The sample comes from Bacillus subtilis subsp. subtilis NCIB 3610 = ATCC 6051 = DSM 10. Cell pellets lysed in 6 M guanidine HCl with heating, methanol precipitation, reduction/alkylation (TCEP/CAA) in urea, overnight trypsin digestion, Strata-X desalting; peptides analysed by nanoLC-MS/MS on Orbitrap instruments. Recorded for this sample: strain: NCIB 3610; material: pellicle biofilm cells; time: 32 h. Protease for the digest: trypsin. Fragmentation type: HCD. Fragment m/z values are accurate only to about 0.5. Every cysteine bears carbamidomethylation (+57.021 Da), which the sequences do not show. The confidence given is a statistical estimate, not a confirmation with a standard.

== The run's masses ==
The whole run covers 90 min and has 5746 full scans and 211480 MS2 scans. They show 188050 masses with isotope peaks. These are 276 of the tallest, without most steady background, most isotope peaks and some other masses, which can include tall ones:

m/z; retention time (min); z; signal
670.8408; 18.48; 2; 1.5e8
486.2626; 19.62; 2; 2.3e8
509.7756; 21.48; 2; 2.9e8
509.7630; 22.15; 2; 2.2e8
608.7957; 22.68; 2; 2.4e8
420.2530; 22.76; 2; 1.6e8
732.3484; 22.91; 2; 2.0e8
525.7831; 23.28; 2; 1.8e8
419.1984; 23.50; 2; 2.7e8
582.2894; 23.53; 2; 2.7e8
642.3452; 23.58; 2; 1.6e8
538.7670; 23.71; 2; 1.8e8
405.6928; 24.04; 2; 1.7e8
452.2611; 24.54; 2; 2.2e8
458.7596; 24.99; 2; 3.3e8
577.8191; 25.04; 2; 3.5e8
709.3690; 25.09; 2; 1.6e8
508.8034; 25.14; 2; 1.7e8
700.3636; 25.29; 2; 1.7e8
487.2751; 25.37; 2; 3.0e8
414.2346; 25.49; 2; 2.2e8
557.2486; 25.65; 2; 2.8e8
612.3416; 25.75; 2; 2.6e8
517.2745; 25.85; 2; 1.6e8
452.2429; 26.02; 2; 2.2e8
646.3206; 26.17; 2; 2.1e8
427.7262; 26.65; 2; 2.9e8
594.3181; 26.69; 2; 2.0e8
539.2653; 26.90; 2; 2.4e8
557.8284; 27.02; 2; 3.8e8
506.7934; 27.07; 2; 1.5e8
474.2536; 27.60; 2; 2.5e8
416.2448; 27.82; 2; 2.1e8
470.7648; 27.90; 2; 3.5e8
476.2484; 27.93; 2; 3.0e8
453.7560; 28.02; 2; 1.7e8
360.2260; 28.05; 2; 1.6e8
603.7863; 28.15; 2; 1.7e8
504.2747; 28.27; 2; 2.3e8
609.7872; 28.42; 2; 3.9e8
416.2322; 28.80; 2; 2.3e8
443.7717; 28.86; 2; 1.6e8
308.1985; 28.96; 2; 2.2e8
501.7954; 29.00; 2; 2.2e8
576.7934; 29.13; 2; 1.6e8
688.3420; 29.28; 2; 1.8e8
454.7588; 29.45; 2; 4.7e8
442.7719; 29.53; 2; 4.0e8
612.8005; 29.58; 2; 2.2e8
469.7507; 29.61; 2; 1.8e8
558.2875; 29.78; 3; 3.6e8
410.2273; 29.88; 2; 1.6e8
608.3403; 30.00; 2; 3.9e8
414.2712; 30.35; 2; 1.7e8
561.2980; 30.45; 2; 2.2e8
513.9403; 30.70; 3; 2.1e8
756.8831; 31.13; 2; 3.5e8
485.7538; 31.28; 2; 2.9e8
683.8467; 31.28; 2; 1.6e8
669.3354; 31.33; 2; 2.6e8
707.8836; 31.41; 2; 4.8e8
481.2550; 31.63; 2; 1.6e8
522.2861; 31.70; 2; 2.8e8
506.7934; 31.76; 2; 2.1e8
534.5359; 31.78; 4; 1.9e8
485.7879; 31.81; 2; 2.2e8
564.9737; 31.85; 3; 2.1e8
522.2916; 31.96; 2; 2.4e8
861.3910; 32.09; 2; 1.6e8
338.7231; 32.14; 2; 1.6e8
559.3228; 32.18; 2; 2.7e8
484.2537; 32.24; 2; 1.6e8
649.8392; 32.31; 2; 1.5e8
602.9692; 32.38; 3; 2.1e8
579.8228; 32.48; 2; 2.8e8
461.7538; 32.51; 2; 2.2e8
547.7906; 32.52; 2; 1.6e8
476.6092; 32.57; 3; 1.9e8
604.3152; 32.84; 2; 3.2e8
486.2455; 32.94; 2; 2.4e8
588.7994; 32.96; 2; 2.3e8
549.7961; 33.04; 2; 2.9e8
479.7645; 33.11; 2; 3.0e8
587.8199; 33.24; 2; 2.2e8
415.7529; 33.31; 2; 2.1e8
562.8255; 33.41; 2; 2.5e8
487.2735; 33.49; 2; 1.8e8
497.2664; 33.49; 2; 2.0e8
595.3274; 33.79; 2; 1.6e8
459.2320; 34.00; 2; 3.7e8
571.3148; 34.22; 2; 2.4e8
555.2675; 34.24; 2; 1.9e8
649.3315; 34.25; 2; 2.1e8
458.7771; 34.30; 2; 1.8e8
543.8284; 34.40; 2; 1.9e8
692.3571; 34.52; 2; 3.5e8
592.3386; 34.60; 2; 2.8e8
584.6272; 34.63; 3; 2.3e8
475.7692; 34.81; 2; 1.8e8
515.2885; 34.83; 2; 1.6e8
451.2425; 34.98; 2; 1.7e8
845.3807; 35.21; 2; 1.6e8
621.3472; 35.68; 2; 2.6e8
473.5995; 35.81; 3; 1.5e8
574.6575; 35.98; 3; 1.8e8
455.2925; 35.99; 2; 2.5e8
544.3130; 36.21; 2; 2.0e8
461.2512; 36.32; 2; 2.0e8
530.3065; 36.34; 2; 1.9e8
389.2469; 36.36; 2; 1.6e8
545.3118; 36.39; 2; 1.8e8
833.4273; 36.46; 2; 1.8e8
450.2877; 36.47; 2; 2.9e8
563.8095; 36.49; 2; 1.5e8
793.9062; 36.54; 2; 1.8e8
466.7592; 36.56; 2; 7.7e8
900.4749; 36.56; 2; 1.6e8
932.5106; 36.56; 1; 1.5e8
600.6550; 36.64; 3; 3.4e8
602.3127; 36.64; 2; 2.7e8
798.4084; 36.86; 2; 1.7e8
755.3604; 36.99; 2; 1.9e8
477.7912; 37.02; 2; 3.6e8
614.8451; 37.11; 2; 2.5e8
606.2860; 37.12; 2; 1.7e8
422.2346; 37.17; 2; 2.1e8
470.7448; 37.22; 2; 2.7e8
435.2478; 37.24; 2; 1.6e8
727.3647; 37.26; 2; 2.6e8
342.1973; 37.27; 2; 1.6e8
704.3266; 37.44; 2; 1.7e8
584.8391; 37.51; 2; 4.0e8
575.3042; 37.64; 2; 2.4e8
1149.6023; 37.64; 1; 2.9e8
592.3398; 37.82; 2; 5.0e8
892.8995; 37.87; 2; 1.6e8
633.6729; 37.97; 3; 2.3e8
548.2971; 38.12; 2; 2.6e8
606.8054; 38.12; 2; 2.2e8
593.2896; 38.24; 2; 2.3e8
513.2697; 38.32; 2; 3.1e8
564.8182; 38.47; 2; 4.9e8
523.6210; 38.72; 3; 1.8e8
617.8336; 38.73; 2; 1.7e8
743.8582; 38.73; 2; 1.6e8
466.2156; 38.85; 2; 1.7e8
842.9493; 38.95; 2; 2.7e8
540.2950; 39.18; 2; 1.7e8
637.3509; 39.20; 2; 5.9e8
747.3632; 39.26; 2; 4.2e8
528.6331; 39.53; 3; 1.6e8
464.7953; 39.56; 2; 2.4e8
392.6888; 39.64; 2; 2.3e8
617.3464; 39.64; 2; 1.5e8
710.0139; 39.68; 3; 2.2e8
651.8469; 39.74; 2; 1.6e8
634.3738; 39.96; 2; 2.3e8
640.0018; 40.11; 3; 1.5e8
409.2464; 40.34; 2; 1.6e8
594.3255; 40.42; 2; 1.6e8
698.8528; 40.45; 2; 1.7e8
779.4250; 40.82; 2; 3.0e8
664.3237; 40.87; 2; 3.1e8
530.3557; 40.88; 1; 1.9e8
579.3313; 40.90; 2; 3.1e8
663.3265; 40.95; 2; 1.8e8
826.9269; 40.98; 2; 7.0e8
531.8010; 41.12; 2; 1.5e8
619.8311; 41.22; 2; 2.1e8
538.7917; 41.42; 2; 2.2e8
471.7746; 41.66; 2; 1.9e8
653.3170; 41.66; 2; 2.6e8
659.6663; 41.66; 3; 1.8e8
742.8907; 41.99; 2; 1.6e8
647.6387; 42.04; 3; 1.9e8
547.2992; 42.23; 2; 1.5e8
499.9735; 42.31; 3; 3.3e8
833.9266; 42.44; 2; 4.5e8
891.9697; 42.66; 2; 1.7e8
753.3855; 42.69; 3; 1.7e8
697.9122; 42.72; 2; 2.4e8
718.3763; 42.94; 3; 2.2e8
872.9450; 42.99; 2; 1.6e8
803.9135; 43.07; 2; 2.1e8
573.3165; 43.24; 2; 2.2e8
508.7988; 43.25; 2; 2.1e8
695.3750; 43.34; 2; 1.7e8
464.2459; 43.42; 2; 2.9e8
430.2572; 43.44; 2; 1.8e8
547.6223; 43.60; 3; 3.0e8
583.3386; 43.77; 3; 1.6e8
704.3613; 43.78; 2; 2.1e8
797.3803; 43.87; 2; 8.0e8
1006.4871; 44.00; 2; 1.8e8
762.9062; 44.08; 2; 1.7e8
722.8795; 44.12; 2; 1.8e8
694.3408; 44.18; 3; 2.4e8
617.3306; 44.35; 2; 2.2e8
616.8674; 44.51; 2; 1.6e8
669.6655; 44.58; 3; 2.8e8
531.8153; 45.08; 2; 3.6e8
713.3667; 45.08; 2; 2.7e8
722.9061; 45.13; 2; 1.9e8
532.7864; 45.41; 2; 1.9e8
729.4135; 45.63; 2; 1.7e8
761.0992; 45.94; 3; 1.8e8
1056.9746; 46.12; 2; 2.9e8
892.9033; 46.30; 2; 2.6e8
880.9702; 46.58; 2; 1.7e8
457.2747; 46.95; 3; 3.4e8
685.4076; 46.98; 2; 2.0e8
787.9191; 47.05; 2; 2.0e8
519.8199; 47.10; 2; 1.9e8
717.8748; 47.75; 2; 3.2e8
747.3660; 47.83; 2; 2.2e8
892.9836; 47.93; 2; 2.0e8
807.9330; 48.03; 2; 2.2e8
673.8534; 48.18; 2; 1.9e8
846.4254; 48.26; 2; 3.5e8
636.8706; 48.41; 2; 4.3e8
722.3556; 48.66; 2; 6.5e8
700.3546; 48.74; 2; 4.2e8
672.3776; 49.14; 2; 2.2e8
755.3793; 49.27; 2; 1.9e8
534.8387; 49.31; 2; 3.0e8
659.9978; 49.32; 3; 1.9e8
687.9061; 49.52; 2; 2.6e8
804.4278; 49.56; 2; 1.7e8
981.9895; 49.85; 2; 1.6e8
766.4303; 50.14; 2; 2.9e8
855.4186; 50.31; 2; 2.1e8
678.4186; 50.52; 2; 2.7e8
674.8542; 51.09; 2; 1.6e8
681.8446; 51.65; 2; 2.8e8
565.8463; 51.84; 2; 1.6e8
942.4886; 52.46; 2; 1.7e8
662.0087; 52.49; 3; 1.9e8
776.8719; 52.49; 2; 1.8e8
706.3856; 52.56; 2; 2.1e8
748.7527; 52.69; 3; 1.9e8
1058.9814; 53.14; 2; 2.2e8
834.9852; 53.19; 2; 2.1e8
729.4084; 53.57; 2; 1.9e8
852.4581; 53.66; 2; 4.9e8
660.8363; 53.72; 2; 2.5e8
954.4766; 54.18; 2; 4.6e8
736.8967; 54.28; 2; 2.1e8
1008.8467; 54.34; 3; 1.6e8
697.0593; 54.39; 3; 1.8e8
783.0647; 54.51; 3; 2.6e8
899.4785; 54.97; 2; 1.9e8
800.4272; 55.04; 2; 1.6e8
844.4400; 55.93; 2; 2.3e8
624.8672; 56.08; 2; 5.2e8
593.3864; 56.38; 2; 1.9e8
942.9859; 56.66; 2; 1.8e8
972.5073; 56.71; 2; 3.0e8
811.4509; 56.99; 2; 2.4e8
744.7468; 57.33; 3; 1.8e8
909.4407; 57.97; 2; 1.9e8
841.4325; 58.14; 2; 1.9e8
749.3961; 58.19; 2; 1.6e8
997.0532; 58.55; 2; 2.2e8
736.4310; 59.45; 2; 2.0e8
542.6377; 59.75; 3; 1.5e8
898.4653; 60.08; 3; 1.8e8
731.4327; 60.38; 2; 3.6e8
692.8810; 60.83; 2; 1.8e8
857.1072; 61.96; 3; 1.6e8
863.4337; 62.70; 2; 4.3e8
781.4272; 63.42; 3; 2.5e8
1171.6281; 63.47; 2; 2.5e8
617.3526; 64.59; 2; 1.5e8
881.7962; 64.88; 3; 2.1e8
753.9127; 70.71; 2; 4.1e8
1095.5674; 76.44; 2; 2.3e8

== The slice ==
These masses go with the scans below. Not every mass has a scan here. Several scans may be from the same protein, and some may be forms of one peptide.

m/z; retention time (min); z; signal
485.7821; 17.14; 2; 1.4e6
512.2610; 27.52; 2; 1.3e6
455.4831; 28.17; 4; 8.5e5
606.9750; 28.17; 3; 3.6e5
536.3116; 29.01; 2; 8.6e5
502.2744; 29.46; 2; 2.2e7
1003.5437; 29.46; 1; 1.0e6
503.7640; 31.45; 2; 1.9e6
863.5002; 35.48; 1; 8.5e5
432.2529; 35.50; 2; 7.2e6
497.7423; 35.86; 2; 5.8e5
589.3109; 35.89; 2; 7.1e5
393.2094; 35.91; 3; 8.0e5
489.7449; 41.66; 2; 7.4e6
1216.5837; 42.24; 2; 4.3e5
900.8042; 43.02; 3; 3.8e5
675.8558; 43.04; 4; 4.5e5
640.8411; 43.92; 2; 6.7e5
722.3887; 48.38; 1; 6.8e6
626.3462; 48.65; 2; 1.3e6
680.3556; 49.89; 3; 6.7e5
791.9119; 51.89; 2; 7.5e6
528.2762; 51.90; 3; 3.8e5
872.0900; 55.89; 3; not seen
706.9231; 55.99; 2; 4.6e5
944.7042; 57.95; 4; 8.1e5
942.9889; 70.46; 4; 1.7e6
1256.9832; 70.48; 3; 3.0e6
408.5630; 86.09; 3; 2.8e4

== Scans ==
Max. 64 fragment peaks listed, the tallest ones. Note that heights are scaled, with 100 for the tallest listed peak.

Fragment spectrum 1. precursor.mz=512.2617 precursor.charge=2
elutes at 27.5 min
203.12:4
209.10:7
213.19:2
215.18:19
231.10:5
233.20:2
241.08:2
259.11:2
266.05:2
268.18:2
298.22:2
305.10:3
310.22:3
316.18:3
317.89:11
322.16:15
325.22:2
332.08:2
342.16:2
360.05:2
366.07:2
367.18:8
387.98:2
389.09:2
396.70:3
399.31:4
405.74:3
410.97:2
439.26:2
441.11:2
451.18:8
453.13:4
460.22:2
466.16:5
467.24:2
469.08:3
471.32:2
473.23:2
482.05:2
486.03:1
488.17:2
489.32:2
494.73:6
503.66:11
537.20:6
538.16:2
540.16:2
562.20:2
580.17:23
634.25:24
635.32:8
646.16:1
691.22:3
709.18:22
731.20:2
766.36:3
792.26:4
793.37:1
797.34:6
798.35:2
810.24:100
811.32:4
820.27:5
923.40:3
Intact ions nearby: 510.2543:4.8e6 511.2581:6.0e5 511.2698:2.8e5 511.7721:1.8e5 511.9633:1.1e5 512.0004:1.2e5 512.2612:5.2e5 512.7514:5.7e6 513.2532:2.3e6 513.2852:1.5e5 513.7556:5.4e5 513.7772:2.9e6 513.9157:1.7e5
Top hit: EPYPAVGYK 90%
Ions assigned:
- b2-H2O+, 209.10
- y2+, 310.22
- y6++, 317.89
- y3+, 367.18
- y7++, 399.31
- y4+, 466.16
- y4+ 13C, 467.24
- b4-H2O+, 469.08
- y5+, 537.20
- y5+ 13C, 538.16
- y6+, 634.25
- y6+ 13C, 635.32
- y7+, 797.34
- y7+ 13C, 798.35

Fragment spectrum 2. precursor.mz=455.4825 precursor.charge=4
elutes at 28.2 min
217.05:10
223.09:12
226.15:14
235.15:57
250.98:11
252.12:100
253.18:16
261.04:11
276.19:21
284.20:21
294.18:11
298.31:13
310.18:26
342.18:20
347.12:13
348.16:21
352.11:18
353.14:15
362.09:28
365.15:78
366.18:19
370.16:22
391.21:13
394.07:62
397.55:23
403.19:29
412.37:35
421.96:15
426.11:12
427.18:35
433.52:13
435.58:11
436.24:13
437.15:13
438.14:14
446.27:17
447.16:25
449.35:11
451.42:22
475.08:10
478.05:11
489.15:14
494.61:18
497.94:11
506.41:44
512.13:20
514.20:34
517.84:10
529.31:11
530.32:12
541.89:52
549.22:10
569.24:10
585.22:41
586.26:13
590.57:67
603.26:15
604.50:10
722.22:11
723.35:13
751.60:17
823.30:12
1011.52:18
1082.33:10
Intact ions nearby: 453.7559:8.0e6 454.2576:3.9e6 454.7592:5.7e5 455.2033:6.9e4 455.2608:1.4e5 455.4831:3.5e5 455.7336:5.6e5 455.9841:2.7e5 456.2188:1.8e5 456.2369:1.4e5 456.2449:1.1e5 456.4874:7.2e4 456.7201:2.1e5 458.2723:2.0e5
Top hit: NHIFKPAGMTHAGFYK 99%
Ions assigned:
- b2+, 252.12
- y2+, 310.18
- b3-H2O+, 347.12
- b3-NH3+, 348.16
- b3+, 365.15
- b3+ 13C, 366.18
- y11+++, 394.07
- b11+++ or y7++, 412.37
- b8++, 433.52
- y9++, 506.41
- b4+, 512.13
- y4+, 514.20
- y10++, 541.89
- b10++, 549.22
- y5+, 585.22
- y5+ 13C, 586.26
- y11++, 590.57
- y6+, 722.22
- y7+, 823.30
- y9+, 1011.52

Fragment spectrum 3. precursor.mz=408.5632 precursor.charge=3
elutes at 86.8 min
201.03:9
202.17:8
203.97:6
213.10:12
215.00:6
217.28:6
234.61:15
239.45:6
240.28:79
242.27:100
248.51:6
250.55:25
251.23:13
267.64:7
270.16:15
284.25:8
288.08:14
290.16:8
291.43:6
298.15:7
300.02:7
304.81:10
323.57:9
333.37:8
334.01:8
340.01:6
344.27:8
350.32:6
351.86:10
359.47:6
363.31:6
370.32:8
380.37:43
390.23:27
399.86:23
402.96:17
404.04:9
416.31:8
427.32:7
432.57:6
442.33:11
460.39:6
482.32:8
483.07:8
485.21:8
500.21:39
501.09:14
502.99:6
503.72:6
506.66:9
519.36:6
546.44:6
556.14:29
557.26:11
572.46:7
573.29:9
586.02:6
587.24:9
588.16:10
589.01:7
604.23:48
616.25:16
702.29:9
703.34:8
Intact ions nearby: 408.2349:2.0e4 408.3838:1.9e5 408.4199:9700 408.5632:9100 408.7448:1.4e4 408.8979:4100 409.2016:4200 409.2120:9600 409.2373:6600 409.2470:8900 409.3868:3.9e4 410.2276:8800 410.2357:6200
Top hit: no reliable match

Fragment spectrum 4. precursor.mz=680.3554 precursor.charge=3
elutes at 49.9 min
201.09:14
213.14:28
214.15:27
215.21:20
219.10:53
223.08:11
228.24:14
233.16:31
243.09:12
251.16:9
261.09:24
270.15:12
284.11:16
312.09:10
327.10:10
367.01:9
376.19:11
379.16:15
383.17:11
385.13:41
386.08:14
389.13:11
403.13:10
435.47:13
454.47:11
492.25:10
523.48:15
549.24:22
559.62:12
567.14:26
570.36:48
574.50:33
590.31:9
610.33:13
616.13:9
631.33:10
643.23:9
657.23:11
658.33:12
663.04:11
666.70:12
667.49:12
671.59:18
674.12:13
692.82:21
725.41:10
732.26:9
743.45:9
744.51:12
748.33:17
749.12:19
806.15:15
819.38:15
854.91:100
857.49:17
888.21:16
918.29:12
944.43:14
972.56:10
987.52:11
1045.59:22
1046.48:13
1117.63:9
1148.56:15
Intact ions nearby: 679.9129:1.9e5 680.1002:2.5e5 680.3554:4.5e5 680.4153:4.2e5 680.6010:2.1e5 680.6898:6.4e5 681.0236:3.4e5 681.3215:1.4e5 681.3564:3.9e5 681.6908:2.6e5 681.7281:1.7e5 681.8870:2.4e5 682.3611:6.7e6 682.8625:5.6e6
Top hit: AFLPDYSSITAEIREQAK 99%
Ions assigned:
- b2-H2O+ or y2-NH3+, 201.09
- b2+, 219.10
- y9++, 523.48
- y15+++, 570.36
- y5+, 631.33
- y6+, 744.51
- y13++, 748.33
- y14++, 806.15
- y15++, 854.91
- y8+, 944.43
- y9+, 1045.59
- y9+ 13C, 1046.48

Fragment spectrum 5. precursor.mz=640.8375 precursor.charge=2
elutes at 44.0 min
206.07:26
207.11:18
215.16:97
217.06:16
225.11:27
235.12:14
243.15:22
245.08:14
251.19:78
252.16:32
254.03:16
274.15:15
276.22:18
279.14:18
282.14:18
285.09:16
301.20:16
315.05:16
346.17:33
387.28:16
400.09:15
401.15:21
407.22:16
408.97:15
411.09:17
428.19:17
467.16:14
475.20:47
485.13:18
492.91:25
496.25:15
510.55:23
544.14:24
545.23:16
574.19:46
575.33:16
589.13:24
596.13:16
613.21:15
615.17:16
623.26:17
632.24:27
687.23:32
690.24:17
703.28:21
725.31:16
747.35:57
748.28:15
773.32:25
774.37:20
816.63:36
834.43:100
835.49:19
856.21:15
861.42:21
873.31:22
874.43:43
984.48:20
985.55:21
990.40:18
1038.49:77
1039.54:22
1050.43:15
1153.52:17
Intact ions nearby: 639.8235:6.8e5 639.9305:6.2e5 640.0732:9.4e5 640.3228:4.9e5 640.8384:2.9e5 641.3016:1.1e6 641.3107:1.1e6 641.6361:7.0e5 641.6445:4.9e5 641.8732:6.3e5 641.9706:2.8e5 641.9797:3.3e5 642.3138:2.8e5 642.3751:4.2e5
Top hit: EIGFSGTAMIVR 99%
Ions assigned:
- a2+, 215.16
- b2-H2O+, 225.11
- b2+, 243.15
- y2+, 274.15
- b3-H2O+, 282.14
- y6++, 346.17
- y3+, 387.28
- y6+, 690.24
- y7+, 747.35
- y7+ 13C, 748.28
- y8+, 834.43
- y8+ 13C, 835.49
- y10+, 1038.49
- y10+ 13C, 1039.54

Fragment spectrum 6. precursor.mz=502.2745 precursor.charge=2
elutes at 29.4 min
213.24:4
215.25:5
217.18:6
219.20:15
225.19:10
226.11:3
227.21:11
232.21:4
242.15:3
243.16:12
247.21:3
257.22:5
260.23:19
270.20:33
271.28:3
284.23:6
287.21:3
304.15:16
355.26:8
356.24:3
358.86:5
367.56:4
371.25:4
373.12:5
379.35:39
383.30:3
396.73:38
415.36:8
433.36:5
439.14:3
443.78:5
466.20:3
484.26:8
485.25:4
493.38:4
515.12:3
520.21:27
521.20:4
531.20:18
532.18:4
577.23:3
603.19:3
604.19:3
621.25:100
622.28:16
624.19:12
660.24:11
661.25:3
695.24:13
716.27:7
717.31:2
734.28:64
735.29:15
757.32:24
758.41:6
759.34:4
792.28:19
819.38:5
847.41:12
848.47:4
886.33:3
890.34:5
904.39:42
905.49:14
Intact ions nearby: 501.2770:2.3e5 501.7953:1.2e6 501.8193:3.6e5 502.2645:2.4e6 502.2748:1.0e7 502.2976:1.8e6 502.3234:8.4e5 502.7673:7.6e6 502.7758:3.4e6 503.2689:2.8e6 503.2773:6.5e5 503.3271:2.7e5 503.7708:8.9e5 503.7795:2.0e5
Top hit: VGLLTSEER 99%
Ions assigned:
- a3+, 242.15
- b3+, 270.20
- y2+, 304.15
- a4+, 355.26
- b4+, 383.30
- b5-H2O+, 466.20
- b5+, 484.26
- y4+, 520.21
- y4+ 13C, 521.20
- y5-H2O+, 603.19
- y5+, 621.25
- y5+ 13C, 622.28
- y6-H2O+, 716.27
- y6+, 734.28
- y6+ 13C, 735.29
- y7+, 847.41
- y7+ 13C, 848.47
- y8-H2O+, 886.33
- y8+, 904.39
- y8+ 13C, 905.49

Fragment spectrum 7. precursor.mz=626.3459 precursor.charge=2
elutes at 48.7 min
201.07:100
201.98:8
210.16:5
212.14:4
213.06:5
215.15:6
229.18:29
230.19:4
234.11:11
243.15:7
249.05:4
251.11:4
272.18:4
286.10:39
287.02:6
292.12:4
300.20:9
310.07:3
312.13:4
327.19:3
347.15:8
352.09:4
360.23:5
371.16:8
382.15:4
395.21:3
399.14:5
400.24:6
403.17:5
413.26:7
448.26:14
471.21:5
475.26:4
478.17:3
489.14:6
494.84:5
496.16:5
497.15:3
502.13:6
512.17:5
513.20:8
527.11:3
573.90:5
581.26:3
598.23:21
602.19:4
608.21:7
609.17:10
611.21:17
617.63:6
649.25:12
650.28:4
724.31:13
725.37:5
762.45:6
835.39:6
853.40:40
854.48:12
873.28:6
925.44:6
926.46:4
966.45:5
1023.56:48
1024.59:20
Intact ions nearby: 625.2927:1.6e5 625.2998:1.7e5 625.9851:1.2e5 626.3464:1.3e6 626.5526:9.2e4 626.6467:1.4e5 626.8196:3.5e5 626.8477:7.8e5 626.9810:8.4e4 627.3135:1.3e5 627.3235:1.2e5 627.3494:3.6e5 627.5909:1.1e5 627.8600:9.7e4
Top hit: DIGIEIYTLSK 99%
Ions assigned:
- a2+, 201.07
- b2+, 229.18
- y2+, 234.11
- b3+, 286.10
- y3+, 347.15
- a4+, 371.16
- b4+, 399.14
- y4+, 448.26
- y5+, 611.21
- y6+, 724.31
- y6+ 13C, 725.37
- y7-H2O+, 835.39
- y7+, 853.40
- y7+ 13C, 854.48
- y8+, 966.45
- y9+, 1023.56
- y9+ 13C, 1024.59

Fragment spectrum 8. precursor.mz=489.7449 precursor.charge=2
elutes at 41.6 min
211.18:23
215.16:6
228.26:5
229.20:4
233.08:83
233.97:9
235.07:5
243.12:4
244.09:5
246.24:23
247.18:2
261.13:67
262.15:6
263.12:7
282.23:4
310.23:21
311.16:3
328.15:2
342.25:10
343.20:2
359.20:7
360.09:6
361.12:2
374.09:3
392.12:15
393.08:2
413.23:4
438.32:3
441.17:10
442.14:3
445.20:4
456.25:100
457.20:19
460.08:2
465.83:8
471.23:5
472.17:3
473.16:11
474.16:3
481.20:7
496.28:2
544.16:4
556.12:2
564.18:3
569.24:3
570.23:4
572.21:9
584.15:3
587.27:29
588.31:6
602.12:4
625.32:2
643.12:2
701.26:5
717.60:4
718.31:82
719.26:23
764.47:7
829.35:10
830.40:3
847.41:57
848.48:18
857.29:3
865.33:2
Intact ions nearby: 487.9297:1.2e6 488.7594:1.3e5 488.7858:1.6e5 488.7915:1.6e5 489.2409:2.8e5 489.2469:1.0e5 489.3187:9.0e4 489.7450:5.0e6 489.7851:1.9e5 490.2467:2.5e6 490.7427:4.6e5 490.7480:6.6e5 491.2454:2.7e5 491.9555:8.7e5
Top hit: MEMMPLVK 99%
Ions assigned:
- a2+, 233.08
- b2-H2O+, 243.12
- y2+, 246.24
- b2+, 261.13
- y3-NH3+, 342.25
- y3+, 359.20
- b3-H2O+, 374.09
- b3+, 392.12
- b3+ 13C, 393.08
- y4+, 456.25
- y4+ 13C, 457.20
- y5+, 587.27
- y5+ 13C, 588.31
- b5-H2O+, 602.12
- y6+, 718.31
- y6+ 13C, 719.26
- y7-H2O+, 829.35
- y7+, 847.41
- y7+ 13C, 848.48

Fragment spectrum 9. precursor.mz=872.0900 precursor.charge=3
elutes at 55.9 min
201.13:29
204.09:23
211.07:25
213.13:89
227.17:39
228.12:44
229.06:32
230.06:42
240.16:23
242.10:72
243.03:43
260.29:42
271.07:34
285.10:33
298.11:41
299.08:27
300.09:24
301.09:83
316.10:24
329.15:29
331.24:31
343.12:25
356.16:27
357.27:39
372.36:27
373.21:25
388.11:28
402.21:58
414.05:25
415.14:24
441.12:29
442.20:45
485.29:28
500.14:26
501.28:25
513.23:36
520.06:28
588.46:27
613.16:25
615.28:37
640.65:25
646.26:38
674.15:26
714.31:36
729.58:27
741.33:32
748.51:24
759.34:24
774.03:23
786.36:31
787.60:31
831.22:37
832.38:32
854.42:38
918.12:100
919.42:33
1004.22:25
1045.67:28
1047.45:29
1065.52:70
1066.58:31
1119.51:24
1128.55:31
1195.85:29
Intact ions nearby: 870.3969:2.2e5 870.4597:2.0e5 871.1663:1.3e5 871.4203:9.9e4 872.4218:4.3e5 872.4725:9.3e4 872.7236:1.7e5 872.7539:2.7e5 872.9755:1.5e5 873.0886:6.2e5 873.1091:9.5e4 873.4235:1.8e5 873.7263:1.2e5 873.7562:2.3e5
Top hit: unidentified

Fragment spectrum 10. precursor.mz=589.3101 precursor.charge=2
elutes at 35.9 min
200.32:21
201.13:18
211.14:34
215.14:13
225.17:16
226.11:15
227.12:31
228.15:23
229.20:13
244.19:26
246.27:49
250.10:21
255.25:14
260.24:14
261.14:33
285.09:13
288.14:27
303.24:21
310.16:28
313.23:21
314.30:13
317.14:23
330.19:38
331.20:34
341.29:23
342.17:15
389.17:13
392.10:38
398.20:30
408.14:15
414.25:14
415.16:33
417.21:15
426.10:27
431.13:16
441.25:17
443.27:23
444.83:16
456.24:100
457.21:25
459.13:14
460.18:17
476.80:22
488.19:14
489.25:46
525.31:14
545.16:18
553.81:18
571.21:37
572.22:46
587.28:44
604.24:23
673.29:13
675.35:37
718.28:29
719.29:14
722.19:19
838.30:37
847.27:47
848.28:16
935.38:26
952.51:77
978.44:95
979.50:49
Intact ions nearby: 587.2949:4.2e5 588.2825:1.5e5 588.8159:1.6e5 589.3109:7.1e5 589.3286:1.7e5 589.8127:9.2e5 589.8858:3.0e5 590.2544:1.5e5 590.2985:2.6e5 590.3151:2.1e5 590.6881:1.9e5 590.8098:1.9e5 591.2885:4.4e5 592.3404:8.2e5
Compared with scan 8, the neutral mass is about 199.13 Da heavier. Shared peaks include scan 8's y2+, y4+, y5+, y6+ and y7+. Moved by the same mass: scan 8's b2+ to 460.18 (b4+ here).
Top hit: AKMEMMPLVK 99%
Ions assigned:
- y2+, 246.27
- y4+, 456.24
- y4+ 13C, 457.21
- b4+, 460.18
- y9++, 553.81
- y5+, 587.28
- y6+, 718.28
- y6+ 13C, 719.29
- b6+, 722.19
- y7+, 847.27
- y7+ 13C, 848.28
- y8+, 978.44
- y8+ 13C, 979.50

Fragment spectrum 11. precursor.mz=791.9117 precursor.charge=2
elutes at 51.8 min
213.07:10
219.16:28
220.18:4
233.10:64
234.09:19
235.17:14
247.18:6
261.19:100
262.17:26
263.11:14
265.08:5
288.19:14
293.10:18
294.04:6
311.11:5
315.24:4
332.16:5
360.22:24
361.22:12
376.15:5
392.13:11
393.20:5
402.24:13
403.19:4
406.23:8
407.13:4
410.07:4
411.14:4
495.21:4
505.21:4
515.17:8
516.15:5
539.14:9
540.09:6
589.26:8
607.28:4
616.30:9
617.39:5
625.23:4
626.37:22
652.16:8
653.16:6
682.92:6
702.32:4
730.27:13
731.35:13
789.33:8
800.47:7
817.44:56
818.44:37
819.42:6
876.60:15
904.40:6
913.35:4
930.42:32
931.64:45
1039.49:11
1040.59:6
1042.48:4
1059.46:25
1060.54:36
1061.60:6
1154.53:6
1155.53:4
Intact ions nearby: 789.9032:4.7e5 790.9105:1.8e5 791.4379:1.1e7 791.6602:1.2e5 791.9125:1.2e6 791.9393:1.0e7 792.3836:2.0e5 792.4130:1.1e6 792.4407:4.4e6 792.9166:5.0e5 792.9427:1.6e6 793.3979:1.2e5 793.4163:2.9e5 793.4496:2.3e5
Against scan 4, the neutral mass is about 456.24 Da lighter. Recurring here: scan 4's b2+. Moved by the same mass, divided by the ion's charge: scan 4's y6+ to 288.19 (y2+ here), y9+ to 589.26 (y5+ here), y15++ to 626.37 (y11++ here).
Top hit: AFLPDYSSITAEIR 90%
Ions assigned:
- b2+, 219.16
- y2+, 288.19
- b3+, 332.16
- y5+, 589.26
- y11++, 626.37
- y12++, 682.92
- y6+, 702.32
- y7+, 789.33
- y8+, 876.60
- y9+, 1039.49
- y9+ 13C, 1040.59
- y10+, 1154.53
- y10+ 13C, 1155.53

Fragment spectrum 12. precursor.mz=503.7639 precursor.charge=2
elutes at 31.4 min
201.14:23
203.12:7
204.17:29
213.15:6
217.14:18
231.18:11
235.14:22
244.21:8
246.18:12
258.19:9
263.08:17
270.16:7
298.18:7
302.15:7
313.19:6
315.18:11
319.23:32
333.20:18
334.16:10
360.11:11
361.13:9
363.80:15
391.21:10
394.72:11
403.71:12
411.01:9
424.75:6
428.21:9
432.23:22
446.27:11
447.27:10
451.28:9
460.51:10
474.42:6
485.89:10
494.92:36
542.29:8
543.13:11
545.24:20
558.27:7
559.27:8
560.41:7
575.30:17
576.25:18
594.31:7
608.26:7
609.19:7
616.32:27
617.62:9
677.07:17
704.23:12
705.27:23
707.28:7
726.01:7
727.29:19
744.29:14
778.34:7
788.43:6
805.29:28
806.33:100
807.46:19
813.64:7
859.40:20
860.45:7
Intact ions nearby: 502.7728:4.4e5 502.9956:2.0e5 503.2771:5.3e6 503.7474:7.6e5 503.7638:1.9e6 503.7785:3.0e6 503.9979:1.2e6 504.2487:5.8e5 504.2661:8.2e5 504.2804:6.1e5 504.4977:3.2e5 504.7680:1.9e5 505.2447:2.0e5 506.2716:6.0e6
Top hit: FDQALIDGK 99%
Ions assigned:
- y2+, 204.17
- a2+, 235.14
- b2+, 263.08
- y3-NH3+, 302.15
- y3+, 319.23
- b3+, 391.21
- y4+, 432.23
- precursor-H2O++, 494.92
- y5+, 545.24
- b5-NH3+, 558.27
- b5+, 575.30
- y6+, 616.32
- y7+, 744.29
- y8+, 859.40

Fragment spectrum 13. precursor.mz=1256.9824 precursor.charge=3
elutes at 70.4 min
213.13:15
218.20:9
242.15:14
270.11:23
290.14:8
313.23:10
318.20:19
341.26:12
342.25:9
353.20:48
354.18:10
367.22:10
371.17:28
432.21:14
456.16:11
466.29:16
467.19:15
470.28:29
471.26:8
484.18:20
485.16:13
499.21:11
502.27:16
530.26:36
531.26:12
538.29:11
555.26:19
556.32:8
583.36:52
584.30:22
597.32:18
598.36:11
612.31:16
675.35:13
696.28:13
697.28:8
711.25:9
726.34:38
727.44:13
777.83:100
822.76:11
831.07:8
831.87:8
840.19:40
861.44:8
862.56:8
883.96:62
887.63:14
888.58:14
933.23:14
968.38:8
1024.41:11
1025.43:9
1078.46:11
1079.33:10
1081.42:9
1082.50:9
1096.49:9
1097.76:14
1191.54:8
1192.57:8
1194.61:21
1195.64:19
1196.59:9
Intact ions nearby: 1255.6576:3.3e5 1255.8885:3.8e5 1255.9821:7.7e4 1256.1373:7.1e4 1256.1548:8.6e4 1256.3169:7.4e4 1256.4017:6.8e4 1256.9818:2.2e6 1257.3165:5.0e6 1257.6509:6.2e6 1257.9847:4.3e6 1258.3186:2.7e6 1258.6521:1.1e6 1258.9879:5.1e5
Top hit: AGLVELPQCLLNPGDTILVPDPGYPDYWSGVTLAK 90%
Ions assigned:
- y2+, 218.20
- b3+, 242.15
- y3-H2O+ or a4+, 313.23
- b4+, 341.26
- y4+, 432.21
- b5+, 470.28
- b5+ 13C, 471.26
- b6+, 583.36
- b6+ 13C, 584.30
- y7+, 675.35
- y14++, 777.83
- b16++, 840.19
- y8+, 861.44
- b17-H2O++, 887.63
- y17++, 933.23
- b9+, 968.38
- y9+, 1024.41
- b10+, 1081.42
- y20++, 1096.49
- b11+, 1194.61
- b11+ 13C, 1195.64

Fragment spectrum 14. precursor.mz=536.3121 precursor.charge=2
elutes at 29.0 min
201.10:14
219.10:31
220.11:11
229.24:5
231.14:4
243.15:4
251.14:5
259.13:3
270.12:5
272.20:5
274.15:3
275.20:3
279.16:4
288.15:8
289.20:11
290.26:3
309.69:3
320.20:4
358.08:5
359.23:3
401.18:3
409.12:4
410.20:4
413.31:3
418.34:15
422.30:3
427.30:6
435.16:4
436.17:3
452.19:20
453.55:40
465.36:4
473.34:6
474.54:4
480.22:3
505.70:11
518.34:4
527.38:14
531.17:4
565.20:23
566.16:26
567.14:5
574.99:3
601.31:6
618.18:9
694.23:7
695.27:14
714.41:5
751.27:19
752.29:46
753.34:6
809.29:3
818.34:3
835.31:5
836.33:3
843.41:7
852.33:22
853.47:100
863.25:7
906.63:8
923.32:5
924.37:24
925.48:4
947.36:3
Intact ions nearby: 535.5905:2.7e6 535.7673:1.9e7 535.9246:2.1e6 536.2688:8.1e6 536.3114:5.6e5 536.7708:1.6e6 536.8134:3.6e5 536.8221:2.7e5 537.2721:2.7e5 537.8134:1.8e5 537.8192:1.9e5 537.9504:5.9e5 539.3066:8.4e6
Top hit: DIELQGIKR 40%
Ions assigned:
- a2+, 201.10
- b3+, 358.08
- y4+, 473.34
- precursor-H2O++, 527.38
- y5+, 601.31
- y6+, 714.41
- b7-H2O+, 751.27
- b7-NH3+, 752.29
- b7-NH3+ 13C, 753.34
- y7+, 843.41

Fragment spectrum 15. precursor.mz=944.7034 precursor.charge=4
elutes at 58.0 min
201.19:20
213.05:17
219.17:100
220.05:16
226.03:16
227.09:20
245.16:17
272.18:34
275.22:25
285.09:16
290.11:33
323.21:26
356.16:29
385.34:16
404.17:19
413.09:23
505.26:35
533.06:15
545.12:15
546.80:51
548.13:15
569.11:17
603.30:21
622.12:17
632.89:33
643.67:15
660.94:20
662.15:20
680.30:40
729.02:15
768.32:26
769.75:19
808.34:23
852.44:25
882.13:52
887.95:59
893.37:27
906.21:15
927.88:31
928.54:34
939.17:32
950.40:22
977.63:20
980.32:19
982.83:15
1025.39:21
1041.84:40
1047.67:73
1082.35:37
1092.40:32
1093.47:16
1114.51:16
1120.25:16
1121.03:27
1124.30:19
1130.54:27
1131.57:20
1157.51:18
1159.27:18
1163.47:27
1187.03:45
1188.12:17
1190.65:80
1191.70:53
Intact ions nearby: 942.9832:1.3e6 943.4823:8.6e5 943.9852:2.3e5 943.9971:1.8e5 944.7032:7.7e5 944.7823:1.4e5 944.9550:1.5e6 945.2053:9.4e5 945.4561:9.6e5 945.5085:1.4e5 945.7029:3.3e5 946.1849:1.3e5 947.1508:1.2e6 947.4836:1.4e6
Top hit: FAAENGICVVHDFAYGAVGFDGCKPLSFLQTEGAK 99%
Ions assigned:
- b2+, 219.17
- y3+, 275.22
- b3+, 290.11
- y4+, 404.17
- y5+, 505.26
- y8+, 893.37
- y17++, 927.88
- y26+++, 939.17
- y18++, 977.63
- y28+++, 1025.39
- y20++, 1041.84
- b21++, 1121.03
- b33+++ or y33+++, 1187.03
- y11+, 1190.65
- y11+ 13C, 1191.70

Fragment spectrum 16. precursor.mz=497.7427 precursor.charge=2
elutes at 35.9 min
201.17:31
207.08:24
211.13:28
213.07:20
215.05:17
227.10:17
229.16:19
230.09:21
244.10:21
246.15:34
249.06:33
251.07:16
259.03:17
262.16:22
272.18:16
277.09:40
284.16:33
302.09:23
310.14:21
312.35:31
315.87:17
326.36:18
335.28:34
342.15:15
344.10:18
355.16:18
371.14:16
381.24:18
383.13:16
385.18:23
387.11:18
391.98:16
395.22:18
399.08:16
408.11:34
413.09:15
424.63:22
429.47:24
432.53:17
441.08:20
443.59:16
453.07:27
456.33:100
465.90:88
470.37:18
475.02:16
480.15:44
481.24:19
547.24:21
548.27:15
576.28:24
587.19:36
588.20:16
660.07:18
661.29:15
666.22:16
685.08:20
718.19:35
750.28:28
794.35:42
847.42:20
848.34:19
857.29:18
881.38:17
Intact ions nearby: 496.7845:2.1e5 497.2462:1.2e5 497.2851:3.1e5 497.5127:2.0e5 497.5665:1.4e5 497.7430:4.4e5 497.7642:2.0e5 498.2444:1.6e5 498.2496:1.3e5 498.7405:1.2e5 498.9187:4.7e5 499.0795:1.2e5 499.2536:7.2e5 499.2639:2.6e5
Against scan 8, the neutral mass is about 16.00 Da heavier. Recurring here: that scan's y2+, y4+, y5+, y6+ and y7+. Shifted by that mass: scan 8's b2+ to 277.09, b3+ to 408.11.
Top hit: M[Oxidation]EMMPLVK 99%
Ions assigned:
- y2-NH3+ or y4++, 229.16
- y2+, 246.15
- a2+, 249.06
- b2-H2O+, 259.03
- b2+, 277.09
- b3+, 408.11
- y4+, 456.33
- y5+, 587.19
- y5+ 13C, 588.20
- y6+, 718.19
- y7+, 847.42

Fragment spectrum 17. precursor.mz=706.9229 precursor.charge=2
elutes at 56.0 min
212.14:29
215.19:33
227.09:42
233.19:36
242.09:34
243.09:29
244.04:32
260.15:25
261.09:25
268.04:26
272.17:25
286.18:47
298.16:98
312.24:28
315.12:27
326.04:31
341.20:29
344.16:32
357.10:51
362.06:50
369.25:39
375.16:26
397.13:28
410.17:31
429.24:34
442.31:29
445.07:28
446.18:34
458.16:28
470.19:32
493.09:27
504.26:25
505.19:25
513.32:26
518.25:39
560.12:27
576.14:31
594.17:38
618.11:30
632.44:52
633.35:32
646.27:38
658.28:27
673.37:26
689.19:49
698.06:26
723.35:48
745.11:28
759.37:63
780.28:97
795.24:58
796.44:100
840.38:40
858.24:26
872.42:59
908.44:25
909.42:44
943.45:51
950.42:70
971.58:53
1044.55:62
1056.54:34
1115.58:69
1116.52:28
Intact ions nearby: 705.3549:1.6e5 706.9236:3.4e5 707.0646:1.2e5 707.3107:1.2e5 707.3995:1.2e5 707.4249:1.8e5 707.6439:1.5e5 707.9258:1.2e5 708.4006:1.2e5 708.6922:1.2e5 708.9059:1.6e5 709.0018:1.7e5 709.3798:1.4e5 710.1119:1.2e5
Top hit: ALIATAILQLEEK 99%
Ions assigned:
- b3+, 298.16
- a4+, 341.20
- b4+, 369.25
- a5+, 442.31
- b5+, 470.19
- a6+, 513.32
- y4+, 518.25
- y5+, 646.27
- precursor-H2O++, 698.06
- y6+, 759.37
- y7+, 872.42
- y8+, 943.45
- y9+, 1044.55
- y10+, 1115.58
- y10+ 13C, 1116.52

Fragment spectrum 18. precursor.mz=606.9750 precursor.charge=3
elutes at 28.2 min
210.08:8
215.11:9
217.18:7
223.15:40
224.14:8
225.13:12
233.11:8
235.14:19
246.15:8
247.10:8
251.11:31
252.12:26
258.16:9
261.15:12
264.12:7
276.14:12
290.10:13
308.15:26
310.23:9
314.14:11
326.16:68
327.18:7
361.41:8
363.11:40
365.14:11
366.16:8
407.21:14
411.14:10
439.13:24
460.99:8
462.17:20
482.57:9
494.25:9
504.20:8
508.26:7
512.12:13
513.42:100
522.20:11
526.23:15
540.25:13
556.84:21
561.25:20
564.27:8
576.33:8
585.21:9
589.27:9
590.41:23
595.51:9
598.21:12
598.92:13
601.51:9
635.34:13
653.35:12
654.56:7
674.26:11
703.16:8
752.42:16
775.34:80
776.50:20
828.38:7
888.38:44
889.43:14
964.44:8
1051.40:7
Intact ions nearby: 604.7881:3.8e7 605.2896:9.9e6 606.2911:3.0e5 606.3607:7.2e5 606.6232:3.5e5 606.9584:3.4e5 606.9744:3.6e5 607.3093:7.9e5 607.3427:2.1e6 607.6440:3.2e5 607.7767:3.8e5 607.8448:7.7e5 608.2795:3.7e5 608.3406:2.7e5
Same neutral mass as scan 2, at another charge and at about the same time. The peaks in common include that scan's b3+, b4+, y2+, y5+ and y11++.
Top hit: NHIFKPAGMTHAGFYK 99%
Ions assigned:
- b2-NH3+, 235.14
- y2+, 310.23
- b3+, 365.14
- b4-H2O+, 494.25
- b4+, 512.12
- b10-H2O++, 540.25
- y5+, 585.21
- y11++, 590.41
- b12++, 653.35

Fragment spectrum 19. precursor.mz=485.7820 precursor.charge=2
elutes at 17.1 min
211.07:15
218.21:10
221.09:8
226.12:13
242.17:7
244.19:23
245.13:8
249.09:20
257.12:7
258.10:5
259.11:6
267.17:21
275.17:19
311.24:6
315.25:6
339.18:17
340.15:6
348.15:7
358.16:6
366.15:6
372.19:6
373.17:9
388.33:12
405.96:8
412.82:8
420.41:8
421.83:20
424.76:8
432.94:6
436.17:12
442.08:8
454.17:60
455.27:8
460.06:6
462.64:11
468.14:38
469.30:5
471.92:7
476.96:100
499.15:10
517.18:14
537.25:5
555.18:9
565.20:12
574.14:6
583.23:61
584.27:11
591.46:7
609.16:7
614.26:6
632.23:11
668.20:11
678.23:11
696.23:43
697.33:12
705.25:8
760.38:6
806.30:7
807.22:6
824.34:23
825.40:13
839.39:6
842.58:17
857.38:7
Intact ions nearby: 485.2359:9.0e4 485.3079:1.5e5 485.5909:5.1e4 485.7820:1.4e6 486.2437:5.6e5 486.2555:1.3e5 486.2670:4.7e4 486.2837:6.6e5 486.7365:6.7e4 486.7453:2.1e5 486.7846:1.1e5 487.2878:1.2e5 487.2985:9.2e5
Top hit: LPQDIKEK 98%
Ions assigned:
- b2+, 211.07
- a3+, 311.24
- b3+, 339.18
- b7++, 412.82
- b4-H2O+, 436.17
- b4+, 454.17
- b4+ 13C, 455.27
- precursor-H2O++, 476.96
- y4+, 517.18
- y5-H2O+, 614.26
- y5+, 632.23
- b6-NH3+, 678.23
- y6+, 760.38
- b7-H2O+, 806.30
- b7+, 824.34
- b7+ 13C, 825.40
- y7-H2O+, 839.39
- y7+, 857.38

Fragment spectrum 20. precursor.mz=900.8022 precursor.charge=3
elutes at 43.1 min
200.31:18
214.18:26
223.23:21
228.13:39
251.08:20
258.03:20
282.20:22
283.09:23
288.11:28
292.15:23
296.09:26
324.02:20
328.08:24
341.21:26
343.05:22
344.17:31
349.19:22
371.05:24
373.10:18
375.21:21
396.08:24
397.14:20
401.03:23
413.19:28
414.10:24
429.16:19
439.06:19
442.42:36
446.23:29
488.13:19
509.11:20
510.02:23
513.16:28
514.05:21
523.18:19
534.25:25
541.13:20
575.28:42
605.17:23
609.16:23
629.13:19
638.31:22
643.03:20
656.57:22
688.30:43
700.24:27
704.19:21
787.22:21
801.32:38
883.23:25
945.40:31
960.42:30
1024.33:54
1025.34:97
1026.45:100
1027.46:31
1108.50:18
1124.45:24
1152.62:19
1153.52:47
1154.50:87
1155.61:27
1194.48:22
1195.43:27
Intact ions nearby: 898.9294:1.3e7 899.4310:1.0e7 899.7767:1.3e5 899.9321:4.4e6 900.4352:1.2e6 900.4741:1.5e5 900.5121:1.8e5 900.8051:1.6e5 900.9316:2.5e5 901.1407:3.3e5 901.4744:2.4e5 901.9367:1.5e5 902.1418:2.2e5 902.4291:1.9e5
Top hit: NLLTHTSGINGHIEGNGAITPDDLIK 90%
Ions assigned:
- b2+, 228.13
- b3+, 341.21
- y3+, 373.10
- b4+, 442.42
- y4+, 488.13
- y6+ or b21+++, 700.24
- y7+, 801.32
- b11+, 1108.50

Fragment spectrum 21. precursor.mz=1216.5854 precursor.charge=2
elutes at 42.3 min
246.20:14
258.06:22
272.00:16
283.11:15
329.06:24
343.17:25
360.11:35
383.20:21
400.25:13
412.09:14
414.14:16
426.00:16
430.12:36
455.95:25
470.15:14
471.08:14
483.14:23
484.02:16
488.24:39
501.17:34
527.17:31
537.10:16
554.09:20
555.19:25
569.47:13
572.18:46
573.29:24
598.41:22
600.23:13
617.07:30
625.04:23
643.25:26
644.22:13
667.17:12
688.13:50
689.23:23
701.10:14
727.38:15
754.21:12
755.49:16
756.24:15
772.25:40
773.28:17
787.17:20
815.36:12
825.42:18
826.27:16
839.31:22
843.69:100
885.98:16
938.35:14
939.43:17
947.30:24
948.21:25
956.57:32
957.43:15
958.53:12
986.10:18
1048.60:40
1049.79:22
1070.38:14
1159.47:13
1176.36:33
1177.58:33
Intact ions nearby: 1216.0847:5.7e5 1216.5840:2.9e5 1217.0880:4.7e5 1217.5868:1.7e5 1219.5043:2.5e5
Top hit: ATQEAAAEALLADQTCVAEQNAR at M+1 99%
Ions assigned:
- y2+, 246.20
- b3-H2O+, 283.11
- y3-NH3+, 343.17
- y3+, 360.11
- b4-H2O+, 412.09
- b4+, 430.12
- y4-H2O+, 470.15
- b5-H2O+, 483.14
- y4+, 488.24
- b5+, 501.17
- b6-H2O+, 554.09
- b6-NH3+, 555.19
- b6+, 572.18
- y5-NH3+, 600.23
- y5+, 617.07
- b7+, 643.25
- b7+ 13C, 644.22
- y6+, 688.13
- y6+ 13C, 689.23
- b8-H2O+, 754.21
- b8+, 772.25
- b8+ 13C, 773.28
- y7+, 787.17
- a9+, 815.36
- b9-H2O+, 825.42
- b10-H2O+, 938.35
- b10-NH3+, 939.43
- y8+, 947.30
- b10+, 956.57
- b10+ 13C, 957.43
- y9+, 1048.60
- y9+ 13C, 1049.79
- y10-NH3+, 1159.47
- y10+, 1176.36

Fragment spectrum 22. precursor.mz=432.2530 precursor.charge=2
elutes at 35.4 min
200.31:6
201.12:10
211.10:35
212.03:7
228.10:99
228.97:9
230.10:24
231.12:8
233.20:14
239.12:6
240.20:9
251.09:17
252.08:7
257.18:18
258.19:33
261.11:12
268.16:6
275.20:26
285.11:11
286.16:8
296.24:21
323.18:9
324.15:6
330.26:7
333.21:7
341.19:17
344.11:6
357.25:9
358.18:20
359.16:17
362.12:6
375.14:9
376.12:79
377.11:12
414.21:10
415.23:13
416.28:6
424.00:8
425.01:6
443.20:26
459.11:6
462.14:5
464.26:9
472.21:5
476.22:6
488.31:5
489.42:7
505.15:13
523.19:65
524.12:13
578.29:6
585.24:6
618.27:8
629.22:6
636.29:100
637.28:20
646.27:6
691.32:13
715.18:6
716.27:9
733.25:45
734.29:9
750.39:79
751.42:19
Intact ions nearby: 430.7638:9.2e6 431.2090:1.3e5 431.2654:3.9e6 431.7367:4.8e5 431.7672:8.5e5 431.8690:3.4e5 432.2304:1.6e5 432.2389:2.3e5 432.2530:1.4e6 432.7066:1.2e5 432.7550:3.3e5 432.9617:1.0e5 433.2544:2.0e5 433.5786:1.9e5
Top hit: LNLFTQK 99%
Ions assigned:
- b2-NH3+, 211.10
- b2+, 228.10
- y2-H2O+, 257.18
- y2+, 275.20
- b3-H2O+, 323.18
- b3+, 341.19
- y3-H2O+, 358.18
- y3+, 376.12
- y3+ 13C, 377.11
- b4+, 488.31
- y4+, 523.19
- y4+ 13C, 524.12
- y5-H2O+, 618.27
- y5+, 636.29
- y5+ 13C, 637.28
- y6+, 750.39
- y6+ 13C, 751.42

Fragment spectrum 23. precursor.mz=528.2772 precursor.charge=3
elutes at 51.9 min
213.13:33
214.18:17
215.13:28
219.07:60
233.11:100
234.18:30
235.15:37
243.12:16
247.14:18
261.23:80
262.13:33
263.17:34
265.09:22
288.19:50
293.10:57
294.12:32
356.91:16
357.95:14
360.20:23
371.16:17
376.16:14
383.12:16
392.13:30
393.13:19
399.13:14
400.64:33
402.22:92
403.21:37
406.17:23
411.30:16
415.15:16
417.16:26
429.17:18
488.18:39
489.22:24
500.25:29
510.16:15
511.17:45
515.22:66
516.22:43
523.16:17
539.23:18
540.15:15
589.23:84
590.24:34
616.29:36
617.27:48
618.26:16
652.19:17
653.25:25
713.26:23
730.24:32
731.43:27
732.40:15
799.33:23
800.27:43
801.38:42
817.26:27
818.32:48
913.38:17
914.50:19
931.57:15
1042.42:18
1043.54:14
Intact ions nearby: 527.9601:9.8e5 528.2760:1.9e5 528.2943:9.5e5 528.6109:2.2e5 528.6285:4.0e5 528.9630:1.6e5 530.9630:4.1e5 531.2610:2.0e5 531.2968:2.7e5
Same neutral mass as scan 11, at another charge and at about the same time. The peaks in common include that scan's b2+, y2+ and y5+.
Top hit: AFLPDYSSITAEIR 90%
Ions assigned:
- b2+, 219.07
- y2+, 288.19
- y3-H2O+, 399.13
- y3+, 417.16
- b4+, 429.17
- y4+, 488.18
- b10-H2O++, 539.23
- y5+, 589.23
- y5+ 13C, 590.24

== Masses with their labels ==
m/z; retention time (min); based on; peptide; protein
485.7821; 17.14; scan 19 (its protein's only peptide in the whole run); LPQDIKEK; Helix-turn-helix domain-containing protein (A0AAX3RI76) (rests on one peptide)
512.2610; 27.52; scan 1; EPYPAVGYK; pbpX
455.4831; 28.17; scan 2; NHIFKPAGMTHAGFYK; pbpX
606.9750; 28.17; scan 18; NHIFKPAGMTHAGFYK; pbpX
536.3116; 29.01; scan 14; DIELQGIKR (only a guess); pbpX, if the peptide is right
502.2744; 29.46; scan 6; VGLLTSEER; mtnE
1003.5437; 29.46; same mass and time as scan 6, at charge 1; VGLLTSEER; mtnE
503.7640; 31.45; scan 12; FDQALIDGK; pbpX
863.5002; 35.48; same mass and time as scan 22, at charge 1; LNLFTQK; mtnE
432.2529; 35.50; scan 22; LNLFTQK; mtnE
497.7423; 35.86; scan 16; M[Oxidation]EMMPLVK; mtnE
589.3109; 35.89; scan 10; AKMEMMPLVK; mtnE
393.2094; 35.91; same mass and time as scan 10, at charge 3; AKMEMMPLVK; mtnE
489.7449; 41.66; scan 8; MEMMPLVK; mtnE
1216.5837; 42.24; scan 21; ATQEAAAEALLADQTCVAEQNAR at M+1; mtnE
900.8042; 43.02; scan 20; NLLTHTSGINGHIEGNGAITPDDLIK; pbpX
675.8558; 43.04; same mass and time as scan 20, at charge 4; NLLTHTSGINGHIEGNGAITPDDLIK; pbpX
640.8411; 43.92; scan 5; EIGFSGTAMIVR; pbpX
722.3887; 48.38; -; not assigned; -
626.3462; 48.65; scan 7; DIGIEIYTLSK; mtnE
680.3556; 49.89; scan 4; AFLPDYSSITAEIREQAK; mtnE
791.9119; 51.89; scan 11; AFLPDYSSITAEIR; mtnE
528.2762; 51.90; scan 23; AFLPDYSSITAEIR; mtnE
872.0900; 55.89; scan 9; not assigned; -
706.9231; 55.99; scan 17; ALIATAILQLEEK; pbpX
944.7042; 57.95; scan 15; FAAENGICVVHDFAYGAVGFDGCKPLSFLQTEGAK; mtnE
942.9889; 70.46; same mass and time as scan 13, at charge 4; AGLVELPQCLLNPGDTILVPDPGYPDYWSGVTLAK; mtnE
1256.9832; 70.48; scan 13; AGLVELPQCLLNPGDTILVPDPGYPDYWSGVTLAK; mtnE
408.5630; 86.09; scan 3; not assigned; -

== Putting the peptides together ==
- Scans 1, 2, 5, 12, 17, 18 and 20: 6 peptides of Putative penicillin-binding protein PbpX (pbpX, O31773). These scans cover residues 92-103, 138-150, 176-201, 243-258, 263-271 and 304-312 of its 391 residues. Scan 14 may belong here too.
- Scans 4, 6, 7, 8, 10, 11, 13, 15, 16, 21, 22 and 23: 10 peptides of L-glutamine--4-(methylsulfanyl)-2-oxobutanoate aminotransferase (mtnE, O31665). These scans cover residues 105-149, 152-169, 195-240, 276-298, 367-375 and 386-392 of its 398 residues.